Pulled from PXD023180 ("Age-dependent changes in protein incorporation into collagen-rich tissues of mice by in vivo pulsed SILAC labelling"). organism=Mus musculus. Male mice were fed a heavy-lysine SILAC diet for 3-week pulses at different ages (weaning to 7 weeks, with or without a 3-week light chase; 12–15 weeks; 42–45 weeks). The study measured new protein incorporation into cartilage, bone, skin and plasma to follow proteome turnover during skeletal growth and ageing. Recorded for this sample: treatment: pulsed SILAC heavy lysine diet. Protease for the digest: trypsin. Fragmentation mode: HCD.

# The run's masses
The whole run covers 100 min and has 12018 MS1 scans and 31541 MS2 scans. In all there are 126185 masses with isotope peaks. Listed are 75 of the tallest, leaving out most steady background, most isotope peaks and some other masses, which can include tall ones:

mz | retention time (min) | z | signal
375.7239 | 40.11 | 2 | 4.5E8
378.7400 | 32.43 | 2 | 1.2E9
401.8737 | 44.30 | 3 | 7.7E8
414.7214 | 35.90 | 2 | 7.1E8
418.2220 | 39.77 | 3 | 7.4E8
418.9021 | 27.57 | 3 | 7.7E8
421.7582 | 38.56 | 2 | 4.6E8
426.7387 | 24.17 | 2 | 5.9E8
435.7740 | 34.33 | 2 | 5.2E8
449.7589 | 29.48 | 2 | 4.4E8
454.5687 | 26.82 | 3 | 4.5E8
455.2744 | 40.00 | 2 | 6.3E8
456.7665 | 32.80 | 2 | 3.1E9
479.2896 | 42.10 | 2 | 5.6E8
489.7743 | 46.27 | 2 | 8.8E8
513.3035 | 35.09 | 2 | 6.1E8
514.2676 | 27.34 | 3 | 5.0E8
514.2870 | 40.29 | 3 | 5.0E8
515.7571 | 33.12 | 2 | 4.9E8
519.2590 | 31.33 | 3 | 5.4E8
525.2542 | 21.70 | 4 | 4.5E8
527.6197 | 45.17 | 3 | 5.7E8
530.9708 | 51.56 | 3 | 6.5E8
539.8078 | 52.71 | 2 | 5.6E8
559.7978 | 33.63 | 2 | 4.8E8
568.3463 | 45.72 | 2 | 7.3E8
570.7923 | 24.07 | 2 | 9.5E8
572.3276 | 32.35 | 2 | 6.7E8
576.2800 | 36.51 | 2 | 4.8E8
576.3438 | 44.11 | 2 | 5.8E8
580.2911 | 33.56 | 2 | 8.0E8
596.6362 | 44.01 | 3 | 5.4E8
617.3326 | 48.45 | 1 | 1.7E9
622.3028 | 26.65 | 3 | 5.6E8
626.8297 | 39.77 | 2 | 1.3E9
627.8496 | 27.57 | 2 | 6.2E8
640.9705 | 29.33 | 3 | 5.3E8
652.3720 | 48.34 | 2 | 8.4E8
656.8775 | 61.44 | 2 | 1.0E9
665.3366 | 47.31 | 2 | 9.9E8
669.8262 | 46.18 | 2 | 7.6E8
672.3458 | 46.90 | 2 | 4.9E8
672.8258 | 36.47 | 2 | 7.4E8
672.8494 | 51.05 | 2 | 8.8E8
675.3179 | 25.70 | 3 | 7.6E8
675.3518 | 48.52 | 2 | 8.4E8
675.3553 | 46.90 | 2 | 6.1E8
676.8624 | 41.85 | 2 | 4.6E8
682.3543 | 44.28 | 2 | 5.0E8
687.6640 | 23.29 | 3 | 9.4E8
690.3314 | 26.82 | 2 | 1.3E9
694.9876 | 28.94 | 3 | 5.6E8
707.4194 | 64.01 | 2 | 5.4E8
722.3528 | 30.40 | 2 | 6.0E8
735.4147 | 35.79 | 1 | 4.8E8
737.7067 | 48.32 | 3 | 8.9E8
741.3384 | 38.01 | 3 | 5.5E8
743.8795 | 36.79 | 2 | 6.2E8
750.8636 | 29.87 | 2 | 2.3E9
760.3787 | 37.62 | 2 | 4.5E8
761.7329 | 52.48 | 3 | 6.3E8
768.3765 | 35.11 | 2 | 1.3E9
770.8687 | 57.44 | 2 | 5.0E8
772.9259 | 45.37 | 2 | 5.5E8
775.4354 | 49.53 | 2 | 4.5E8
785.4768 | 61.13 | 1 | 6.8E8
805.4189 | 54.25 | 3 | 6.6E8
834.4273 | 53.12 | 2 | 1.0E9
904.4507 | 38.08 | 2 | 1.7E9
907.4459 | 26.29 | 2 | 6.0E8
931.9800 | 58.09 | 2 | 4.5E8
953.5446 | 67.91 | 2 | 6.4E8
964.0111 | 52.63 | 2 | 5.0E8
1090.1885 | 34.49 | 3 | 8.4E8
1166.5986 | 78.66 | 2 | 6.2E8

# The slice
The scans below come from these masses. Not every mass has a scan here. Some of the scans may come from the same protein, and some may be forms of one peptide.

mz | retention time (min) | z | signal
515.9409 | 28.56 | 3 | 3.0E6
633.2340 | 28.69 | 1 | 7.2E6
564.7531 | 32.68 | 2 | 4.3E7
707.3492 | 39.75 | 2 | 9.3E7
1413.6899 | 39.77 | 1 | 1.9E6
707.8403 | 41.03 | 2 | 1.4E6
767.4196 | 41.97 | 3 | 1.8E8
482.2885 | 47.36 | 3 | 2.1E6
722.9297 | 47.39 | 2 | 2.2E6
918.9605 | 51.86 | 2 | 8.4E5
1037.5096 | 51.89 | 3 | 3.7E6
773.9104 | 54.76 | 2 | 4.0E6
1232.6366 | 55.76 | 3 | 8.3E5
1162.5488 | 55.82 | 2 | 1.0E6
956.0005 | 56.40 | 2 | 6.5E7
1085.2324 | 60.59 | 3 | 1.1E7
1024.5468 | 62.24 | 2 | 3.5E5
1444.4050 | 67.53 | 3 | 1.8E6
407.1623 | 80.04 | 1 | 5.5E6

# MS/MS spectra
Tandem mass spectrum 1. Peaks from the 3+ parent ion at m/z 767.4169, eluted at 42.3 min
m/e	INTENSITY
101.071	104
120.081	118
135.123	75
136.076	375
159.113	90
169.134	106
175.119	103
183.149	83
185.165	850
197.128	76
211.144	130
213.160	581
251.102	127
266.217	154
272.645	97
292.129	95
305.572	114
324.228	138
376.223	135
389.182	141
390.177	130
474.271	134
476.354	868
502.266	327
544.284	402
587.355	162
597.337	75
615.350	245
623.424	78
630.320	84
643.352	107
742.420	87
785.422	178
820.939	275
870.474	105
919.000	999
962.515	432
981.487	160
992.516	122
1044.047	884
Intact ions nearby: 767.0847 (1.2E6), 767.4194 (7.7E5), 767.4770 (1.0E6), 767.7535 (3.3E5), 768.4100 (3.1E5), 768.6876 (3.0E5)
Putative peptide: IVYSPVAGTRPSESIVVPGNTR isolated at M+1
Est. probability: 40%
Source protein: Collagen alpha-1(XII) chain (Col12a1, Q60847), if the peptide is right
Ion assignments:
175.119	y1
544.284	y5
272.645	y5(2+)
643.352	y6
742.420	y7
785.422	y15(2+)
820.939	y16(2+)
870.474	y17(2+)
919.000	y18(2+)
962.515	y19(2+)
1044.047	y20(2+)
213.160	b2
376.223	b3
185.165	a2
169.134	int PV-28
197.128	int PV
251.102	int YS
136.076	immonium Y

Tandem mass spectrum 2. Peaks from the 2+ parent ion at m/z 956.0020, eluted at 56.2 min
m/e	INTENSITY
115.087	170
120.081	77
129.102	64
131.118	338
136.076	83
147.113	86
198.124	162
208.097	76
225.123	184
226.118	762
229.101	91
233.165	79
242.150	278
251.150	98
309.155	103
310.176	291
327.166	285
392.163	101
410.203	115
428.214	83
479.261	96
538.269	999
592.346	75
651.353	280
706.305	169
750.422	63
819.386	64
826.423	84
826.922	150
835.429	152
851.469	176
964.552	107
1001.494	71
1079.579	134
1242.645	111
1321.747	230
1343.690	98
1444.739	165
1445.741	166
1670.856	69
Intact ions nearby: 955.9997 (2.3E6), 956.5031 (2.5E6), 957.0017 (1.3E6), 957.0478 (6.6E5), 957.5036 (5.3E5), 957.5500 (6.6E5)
Putative peptide: LQPQTTYDITVLPMYK
Est. probability: 99%
Source protein: Collagen alpha-1(XII) chain (Col12a1, Q60847)
Ion assignments:
147.113	y1
310.176	y2
538.269	y4
651.353	y5
750.422	y6
851.469	y7
964.552	y8
1079.579	y9
1242.645	y10
1343.690	y11
1444.739	y12
835.429	y14(2+)
242.150	b2
129.102	y1-18
826.423	y14-18(2+)
826.922	y14-17(2+)
225.123	b2-17
198.124	int QP-28
226.118	int QP
229.101	int PM
309.155	int PQT-18
327.166	int PQT
392.163	int PMY
428.214	int PQTT
706.305	int PQTTYD
136.076	immonium Y
1445.741	y12 13C

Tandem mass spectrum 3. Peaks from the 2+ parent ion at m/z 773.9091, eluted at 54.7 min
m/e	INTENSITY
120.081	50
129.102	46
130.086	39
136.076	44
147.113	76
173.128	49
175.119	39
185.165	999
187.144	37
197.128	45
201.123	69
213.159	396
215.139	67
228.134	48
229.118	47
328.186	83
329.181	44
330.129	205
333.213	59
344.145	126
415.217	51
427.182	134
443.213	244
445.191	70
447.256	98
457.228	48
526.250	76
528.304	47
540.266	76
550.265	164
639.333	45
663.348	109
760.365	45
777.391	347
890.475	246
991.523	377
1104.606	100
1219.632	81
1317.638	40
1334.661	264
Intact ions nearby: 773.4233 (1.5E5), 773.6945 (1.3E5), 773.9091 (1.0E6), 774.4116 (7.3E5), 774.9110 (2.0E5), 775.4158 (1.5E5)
Putative peptide: IVDDLTINLCNSVK
Est. probability: 99%
Source protein: Collagen alpha-1(XII) chain (Col12a1, Q60847)
Ion assignments:
147.113	y1
333.213	y3
447.256	y4
550.265	y5
663.348	y6
777.391	y7
890.475	y8
991.523	y9
1104.606	y10
1219.632	y11
1334.661	y12
213.159	b2
328.186	b3
443.213	b4
129.102	y1-18
130.086	y1-17
760.365	y7-17
1317.638	y12-17
639.333	b6-18
185.165	a2
415.217	a4
187.144	int LT-28
197.128	int LT-18
201.123	int DL-28
215.139	int LT
228.134	int IN
229.118	int DL
329.181	int TIN
330.129	int VDD
344.145	int DDL
445.191	int DDLT

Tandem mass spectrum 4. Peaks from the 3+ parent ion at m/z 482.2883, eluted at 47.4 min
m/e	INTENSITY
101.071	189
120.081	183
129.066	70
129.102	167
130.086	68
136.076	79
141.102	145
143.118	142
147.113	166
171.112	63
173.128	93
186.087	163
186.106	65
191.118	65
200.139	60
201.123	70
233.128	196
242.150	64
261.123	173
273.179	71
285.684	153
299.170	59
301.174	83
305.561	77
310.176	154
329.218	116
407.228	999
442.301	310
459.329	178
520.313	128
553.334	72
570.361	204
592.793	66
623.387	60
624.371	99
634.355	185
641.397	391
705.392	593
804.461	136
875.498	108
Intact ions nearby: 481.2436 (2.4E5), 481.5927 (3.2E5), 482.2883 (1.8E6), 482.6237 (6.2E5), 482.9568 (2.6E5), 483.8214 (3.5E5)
Putative peptide: KSLLQAVANLPYK
Est. probability: 99%
Source protein: Collagen alpha-1(XII) chain (Col12a1, Q60847)
Ion assignments:
147.113	y1
310.176	y2
407.228	y3
520.313	y4
634.355	y5
705.392	y6
804.461	y7
875.498	y8
329.218	b3
442.301	b4
570.361	b5
285.684	b5(2+)
641.397	b6
129.102	y1-18
130.086	y1-17
553.334	b5-17
623.387	b6-18
624.371	b6-17
143.118	int AV-28
171.112	int AV
173.128	int SL-28
186.087	int AN
201.123	int SL
233.128	int PY-28
242.150	int LQ
261.123	int PY
299.170	int QAV
101.071	immonium Q
136.076	immonium Y

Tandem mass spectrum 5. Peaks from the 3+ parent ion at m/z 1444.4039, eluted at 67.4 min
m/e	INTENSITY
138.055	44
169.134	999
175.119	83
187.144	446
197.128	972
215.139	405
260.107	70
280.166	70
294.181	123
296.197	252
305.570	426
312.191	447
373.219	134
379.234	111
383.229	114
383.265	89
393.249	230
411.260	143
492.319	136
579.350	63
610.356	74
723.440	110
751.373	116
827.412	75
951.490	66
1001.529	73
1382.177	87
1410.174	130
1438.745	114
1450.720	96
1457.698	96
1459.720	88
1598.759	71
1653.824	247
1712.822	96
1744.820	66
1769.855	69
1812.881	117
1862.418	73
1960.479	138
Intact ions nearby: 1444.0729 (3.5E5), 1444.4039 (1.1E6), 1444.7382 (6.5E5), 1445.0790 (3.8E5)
Putative peptide: TLPVPVVSLN[+0.9840]IYDVGPTTMHVQWQPVGGATGYTVSYQPTR isolated at M+1
Est. probability: 90%
Source protein: Collagen alpha-1(XII) chain (Col12a1, Q60847)
Ion assignments:
175.119	y1
373.219	y3
751.373	y6
951.490	y8
1457.698	y14
1653.824	y16
827.412	y16(2+)
1410.174	y26(2+)
1459.720	y27(2+)
1598.759	y29(2+)
1712.822	y31(2+)
1812.881	y33(2+)
1862.418	y34(2+)
1960.479	y36(2+)
215.139	b2
312.191	b3
411.260	b4
1450.720	y27-18(2+)
197.128	b2-18
294.181	b3-18
393.249	b4-18
187.144	a2
383.265	a4
296.197	int VPV
383.229	int PVVS
492.319	int PVPVV
579.350	int PVPVVS

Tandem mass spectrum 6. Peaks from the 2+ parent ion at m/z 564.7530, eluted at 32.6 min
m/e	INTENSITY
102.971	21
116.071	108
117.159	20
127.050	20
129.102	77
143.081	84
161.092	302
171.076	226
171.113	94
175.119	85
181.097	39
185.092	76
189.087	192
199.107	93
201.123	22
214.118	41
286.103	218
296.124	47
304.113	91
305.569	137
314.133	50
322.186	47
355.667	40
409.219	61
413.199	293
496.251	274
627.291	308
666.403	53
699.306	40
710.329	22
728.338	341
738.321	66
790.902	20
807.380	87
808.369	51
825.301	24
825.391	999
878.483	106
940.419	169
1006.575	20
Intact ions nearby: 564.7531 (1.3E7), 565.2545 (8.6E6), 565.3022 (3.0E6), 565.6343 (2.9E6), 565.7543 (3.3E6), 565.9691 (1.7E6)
Putative peptide: TSDPTMSSFR
Est. probability: 99%
Source protein: Collagen alpha-1(XII) chain (Col12a1, Q60847)
Ion assignments:
175.119	y1
322.186	y2
409.219	y3
496.251	y4
627.291	y5
728.338	y6
825.391	y7
413.199	y7(2+)
940.419	y8
189.087	b2
304.113	b3
710.329	y6-18
355.667	y6-18(2+)
807.380	y7-18
808.369	y7-17
171.076	b2-18
286.103	b3-18
161.092	a2
171.113	int PT-28
181.097	int PT-18
199.107	int PT
296.124	int DPT-18
314.133	int DPT

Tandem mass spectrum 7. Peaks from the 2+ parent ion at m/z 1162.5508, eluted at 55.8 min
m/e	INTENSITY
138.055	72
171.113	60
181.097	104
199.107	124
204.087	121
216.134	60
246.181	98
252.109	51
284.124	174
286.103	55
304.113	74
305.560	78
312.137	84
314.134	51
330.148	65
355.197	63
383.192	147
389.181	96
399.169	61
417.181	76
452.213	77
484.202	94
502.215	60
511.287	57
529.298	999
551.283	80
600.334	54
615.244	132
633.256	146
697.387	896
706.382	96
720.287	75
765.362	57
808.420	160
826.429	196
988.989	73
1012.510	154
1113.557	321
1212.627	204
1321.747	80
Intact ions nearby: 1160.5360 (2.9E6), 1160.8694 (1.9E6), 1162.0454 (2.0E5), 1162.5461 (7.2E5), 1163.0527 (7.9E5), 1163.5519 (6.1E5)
Putative peptide: TSDPTMSSFRVTWEPAPGEVK isolated at M+2
Est. probability: 90%
Source protein: Collagen alpha-1(XII) chain (Col12a1, Q60847)
Ion assignments:
246.181	y2
529.298	y5
600.334	y6
697.387	y7
826.429	y8
1012.510	y9
1113.557	y10
1212.627	y11
304.113	b3
502.215	b5
633.256	b6
720.287	b7
511.287	y5-18
808.420	y8-18
286.103	b3-18
484.202	b5-18
615.244	b6-18
171.113	int PT-28
181.097	int PT-18
199.107	int PT
284.124	int PGE
312.137	int PTM-18
314.134	int DPT
330.148	int PTM
383.192	int PGEV
399.169	int TWE-18
417.181	int TWE
452.213	int PAPGE
551.283	int PAPGEV

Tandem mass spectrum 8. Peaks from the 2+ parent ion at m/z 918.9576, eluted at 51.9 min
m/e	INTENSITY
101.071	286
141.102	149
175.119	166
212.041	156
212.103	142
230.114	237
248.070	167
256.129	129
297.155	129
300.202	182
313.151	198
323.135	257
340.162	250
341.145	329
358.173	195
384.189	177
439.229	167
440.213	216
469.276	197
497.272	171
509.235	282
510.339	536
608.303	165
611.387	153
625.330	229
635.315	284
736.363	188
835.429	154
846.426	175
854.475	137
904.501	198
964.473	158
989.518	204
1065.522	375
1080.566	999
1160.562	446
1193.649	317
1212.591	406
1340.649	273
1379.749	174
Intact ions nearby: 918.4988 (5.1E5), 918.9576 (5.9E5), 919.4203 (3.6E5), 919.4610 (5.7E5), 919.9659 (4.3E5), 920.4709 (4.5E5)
Putative peptide: APTNLQFTEVTPESFR
Est. probability: 99%
Source protein: Collagen alpha-1(XII) chain (Col12a1, Q60847)
Ion assignments:
175.119	y1
635.315	y5
736.363	y6
835.429	y7
964.473	y8
1065.522	y9
1212.591	y10
1340.649	y11
384.189	b4
497.272	b5
625.330	b6
608.303	b6-17
141.102	a2
469.276	a5
313.151	int PTN
101.071	immonium Q

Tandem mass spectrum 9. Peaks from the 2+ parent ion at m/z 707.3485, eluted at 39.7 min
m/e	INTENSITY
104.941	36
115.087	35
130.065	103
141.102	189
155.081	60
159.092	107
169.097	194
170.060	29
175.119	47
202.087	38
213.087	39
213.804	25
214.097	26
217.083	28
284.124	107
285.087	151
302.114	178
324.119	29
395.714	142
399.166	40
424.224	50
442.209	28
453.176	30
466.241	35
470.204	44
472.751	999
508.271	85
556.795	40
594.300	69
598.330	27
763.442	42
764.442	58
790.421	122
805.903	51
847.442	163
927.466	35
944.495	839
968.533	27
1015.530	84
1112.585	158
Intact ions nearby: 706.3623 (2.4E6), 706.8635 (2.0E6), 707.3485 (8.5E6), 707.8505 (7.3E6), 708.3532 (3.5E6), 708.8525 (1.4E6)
Putative peptide: WDPAPGPVQQYR
Est. probability: 99%
Source protein: Collagen alpha-1(XII) chain (Col12a1, Q60847)
Ion assignments:
175.119	y1
466.241	y3
594.300	y4
790.421	y6
395.714	y6(2+)
847.442	y7
424.224	y7(2+)
944.495	y8
472.751	y8(2+)
1015.530	y9
508.271	y9(2+)
1112.585	y10
556.795	y10(2+)
302.114	b2
399.166	b3
470.204	b4
927.466	y8-17
442.209	a4
141.102	int PA-28
155.081	int PG
169.097	int PA
213.087	int DP
284.124	int DPA
159.092	immonium W

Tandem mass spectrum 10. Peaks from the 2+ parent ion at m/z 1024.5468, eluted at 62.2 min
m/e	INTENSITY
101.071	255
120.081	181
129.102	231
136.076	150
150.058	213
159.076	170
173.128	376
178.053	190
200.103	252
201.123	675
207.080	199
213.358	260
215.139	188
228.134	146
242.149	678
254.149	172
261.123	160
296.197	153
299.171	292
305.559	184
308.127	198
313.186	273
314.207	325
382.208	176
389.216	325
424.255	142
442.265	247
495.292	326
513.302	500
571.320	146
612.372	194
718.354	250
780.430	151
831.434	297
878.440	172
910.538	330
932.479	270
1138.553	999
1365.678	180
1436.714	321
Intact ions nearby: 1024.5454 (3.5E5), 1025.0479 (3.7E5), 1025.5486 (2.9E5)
Putative peptide: SLLQAVANLPYKGGNTLTGM
Est. probability: 99%
Source protein: Collagen alpha-1(XII) chain (Col12a1, Q60847)
Ion assignments:
150.058	y1
207.080	y2
308.127	y3
878.440	y9
1138.553	y11
1365.678	y13
1436.714	y14
201.123	b2
314.207	b3
442.265	b4
513.302	b5
612.372	b6
910.538	b9
296.197	b3-18
424.255	b4-18
495.292	b5-18
780.430	b8-17
173.128	a2
159.076	int TG
200.103	int QA
215.139	int TL
228.134	int NL
242.149	int LQ
261.123	int PY
299.171	int QAV
313.186	int LQA
389.216	int PYK
101.071	immonium Q
136.076	immonium Y

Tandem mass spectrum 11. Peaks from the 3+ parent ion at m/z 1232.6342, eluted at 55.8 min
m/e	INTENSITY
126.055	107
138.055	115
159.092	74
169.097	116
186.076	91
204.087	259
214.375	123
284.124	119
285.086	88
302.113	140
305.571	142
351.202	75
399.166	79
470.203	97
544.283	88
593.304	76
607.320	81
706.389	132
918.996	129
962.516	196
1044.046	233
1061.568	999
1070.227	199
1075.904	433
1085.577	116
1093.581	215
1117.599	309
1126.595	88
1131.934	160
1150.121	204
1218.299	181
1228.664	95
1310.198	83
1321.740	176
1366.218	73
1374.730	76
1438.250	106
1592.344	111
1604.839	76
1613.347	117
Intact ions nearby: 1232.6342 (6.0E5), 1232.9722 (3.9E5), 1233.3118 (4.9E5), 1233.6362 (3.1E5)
Putative peptide: WDPAPGPVQ[+0.9840]QYRIVYSPVAGTRPSESIVVPGNTR isolated at M+1
Est. probability: 45%
Close rivals: WDPAPGPVQQ[+0.9840]YRIVYSPVAGTRPSESIVVPGNTR isolated at M+1 - 40%
Source protein: Collagen alpha-1(XII) chain (Col12a1, Q60847)
Ion assignments (best match):
544.283	y5
706.389	y13(2+)
918.996	y18(2+)
962.516	y19(2+)
1044.046	y20(2+)
1093.581	y21(2+)
1150.121	y22(2+)
1438.250	y26(2+)
1613.347	y30(2+)
1131.934	y32(3+)
302.113	b2
399.166	b3
470.203	b4
1604.839	y30-17(2+)
284.124	int DPA
351.202	int PGPV
159.092	immonium W

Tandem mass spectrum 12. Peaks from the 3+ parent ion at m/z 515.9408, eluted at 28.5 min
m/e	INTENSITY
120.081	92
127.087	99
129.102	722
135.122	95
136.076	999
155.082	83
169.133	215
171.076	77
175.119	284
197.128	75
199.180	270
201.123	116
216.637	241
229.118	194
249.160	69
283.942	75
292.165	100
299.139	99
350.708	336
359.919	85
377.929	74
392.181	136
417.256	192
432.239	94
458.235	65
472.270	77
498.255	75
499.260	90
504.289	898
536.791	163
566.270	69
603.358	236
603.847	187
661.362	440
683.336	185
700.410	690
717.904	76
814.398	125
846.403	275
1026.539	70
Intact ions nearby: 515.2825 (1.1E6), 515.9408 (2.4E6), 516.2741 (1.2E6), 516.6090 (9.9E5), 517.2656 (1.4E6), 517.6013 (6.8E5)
Putative peptide: YKVEYYPVSGGKR
Est. probability: 99%
Source protein: Collagen alpha-1(XII) chain (Col12a1, Q60847)
Ion assignments:
175.119	y1
417.256	y4
504.289	y5
603.358	y6
700.410	y7
350.708	y7(2+)
432.239	y8(2+)
1026.539	y9
292.165	b2
683.336	b5
846.403	b6
169.133	int PV-28
197.128	int PV
201.123	int VE-28
229.118	int VE
392.181	int VEY
136.076	immonium Y

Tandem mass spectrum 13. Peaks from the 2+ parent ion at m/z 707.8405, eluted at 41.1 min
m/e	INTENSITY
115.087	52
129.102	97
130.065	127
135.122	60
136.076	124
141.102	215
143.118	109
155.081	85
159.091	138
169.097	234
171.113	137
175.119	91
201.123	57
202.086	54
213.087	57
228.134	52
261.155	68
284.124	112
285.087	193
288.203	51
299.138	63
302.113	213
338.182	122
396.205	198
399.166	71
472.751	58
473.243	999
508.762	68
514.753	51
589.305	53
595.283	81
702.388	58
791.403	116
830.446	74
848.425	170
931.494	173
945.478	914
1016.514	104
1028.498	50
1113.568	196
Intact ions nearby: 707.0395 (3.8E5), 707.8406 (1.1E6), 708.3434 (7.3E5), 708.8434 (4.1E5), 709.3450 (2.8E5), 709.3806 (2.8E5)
Compared with scan 9, this peptide measures about 0.98 Da heavier. Shared peaks include scan 9's b2, b3 and y1. Moved by the same mass, divided by the ion's charge: scan 9's y4 to 595.283, y6 to 791.403, y6(2+) to 396.205, y7 to 848.425, y8 to 945.478.
Putative peptide: WDPAPGPVQQ[+0.9840]YR
Est. probability: 60%
Close rivals: WDPAPGPVQ[+0.9840]QYR - 35%
Source protein: Collagen alpha-1(XII) chain (Col12a1, Q60847)
Ion assignments (best match):
175.119	y1
338.182	y2
595.283	y4
791.403	y6
396.205	y6(2+)
848.425	y7
945.478	y8
473.243	y8(2+)
1016.514	y9
508.762	y9(2+)
1113.568	y10
302.113	b2
399.166	b3
141.102	int PA-28
155.081	int PG
169.097	int PA
213.087	int DP
228.134	int VQ
284.124	int DPA
136.076	immonium Y
159.091	immonium W

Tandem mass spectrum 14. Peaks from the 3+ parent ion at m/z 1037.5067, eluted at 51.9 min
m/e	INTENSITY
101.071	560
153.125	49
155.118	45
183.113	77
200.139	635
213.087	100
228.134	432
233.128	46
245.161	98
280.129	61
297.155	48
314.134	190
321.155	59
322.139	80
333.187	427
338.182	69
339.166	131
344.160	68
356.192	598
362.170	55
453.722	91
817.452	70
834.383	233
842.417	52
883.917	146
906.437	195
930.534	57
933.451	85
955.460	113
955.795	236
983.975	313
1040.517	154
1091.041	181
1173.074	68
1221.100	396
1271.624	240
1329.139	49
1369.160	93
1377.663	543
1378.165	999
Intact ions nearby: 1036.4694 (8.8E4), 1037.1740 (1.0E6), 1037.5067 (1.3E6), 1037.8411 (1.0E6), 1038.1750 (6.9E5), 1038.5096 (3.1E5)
Putative peptide: unassigned

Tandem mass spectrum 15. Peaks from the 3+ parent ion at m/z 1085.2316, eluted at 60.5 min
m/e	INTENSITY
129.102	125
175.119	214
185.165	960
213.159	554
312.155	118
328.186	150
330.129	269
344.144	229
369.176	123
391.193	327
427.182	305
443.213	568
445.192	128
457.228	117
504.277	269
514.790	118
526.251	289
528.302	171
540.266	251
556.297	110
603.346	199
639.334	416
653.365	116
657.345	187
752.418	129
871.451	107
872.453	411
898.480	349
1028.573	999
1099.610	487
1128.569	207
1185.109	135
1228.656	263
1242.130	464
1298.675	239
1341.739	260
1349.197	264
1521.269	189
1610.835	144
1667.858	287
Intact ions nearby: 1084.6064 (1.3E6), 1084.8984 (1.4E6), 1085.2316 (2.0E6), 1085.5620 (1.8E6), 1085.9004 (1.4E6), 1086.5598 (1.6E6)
Putative peptide: IVDDLTINLC[+57.0215]NSVKGPGDLEAPTNLVISER isolated at M+1
Est. probability: 90%
Source protein: Collagen alpha-1(XII) chain (Col12a1, Q60847)
Ion assignments:
175.119	y1
391.193	y3
504.277	y4
603.346	y5
1028.573	y9
514.790	y9(2+)
1099.610	y10
1228.656	y11
1341.739	y12
1610.835	y15
1667.858	y16
898.480	y17(2+)
1128.569	y21(2+)
1185.109	y22(2+)
1242.130	y23(2+)
1298.675	y24(2+)
1349.197	y25(2+)
213.159	b2
328.186	b3
443.213	b4
556.297	b5
657.345	b6
639.334	b6-18
752.418	b7-18
185.165	a2
528.302	a5
330.129	int VDD
344.144	int DDL
445.192	int DDLT

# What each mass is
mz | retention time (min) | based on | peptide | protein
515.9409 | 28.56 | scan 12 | YKVEYYPVSGGKR | Col12a1
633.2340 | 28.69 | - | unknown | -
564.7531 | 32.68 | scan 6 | TSDPTMSSFR | Col12a1
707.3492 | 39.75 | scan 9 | WDPAPGPVQQYR | Col12a1
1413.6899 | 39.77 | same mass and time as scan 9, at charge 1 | WDPAPGPVQQYR | Col12a1
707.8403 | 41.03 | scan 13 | WDPAPGPVQQ[+0.9840]YR (site uncertain) | Col12a1
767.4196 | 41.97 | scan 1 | IVYSPVAGTRPSESIVVPGNTR isolated at M+1 (only a guess) | Col12a1, if the peptide is right
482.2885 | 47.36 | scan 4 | KSLLQAVANLPYK | Col12a1
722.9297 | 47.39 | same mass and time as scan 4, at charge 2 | KSLLQAVANLPYK | Col12a1
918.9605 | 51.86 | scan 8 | APTNLQFTEVTPESFR | Col12a1
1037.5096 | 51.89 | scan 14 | unknown | -
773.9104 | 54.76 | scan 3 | IVDDLTINLCNSVK | Col12a1
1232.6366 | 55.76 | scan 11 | WDPAPGPVQ[+0.9840]QYRIVYSPVAGTRPSESIVVPGNTR isolated at M+1 (uncertain) | Col12a1
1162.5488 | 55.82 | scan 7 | TSDPTMSSFRVTWEPAPGEVK isolated at M+2 | Col12a1
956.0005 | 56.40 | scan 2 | LQPQTTYDITVLPMYK | Col12a1
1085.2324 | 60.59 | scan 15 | IVDDLTINLC[+57.0215]NSVKGPGDLEAPTNLVISER isolated at M+1 | Col12a1
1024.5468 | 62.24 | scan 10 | SLLQAVANLPYKGGNTLTGM | Col12a1
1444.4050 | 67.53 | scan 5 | TLPVPVVSLN[+0.9840]IYDVGPTTMHVQWQPVGGATGYTVSYQPTR isolated at M+1 | Col12a1
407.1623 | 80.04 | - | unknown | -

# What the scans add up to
- Scans 2, 3, 4, 5, 6, 7, 8, 9, 10, 11, 12, 13 and 15: 12 peptides of Collagen alpha-1(XII) chain (Col12a1, Q60847). These scans cover residues 1055-1070, 1095-1115, 1260-1280, 1367-1396, 1415-1427, 1472-1511, 1657-1672 and 1956-1989 of its 3120 residues. Scan 1 may belong here too.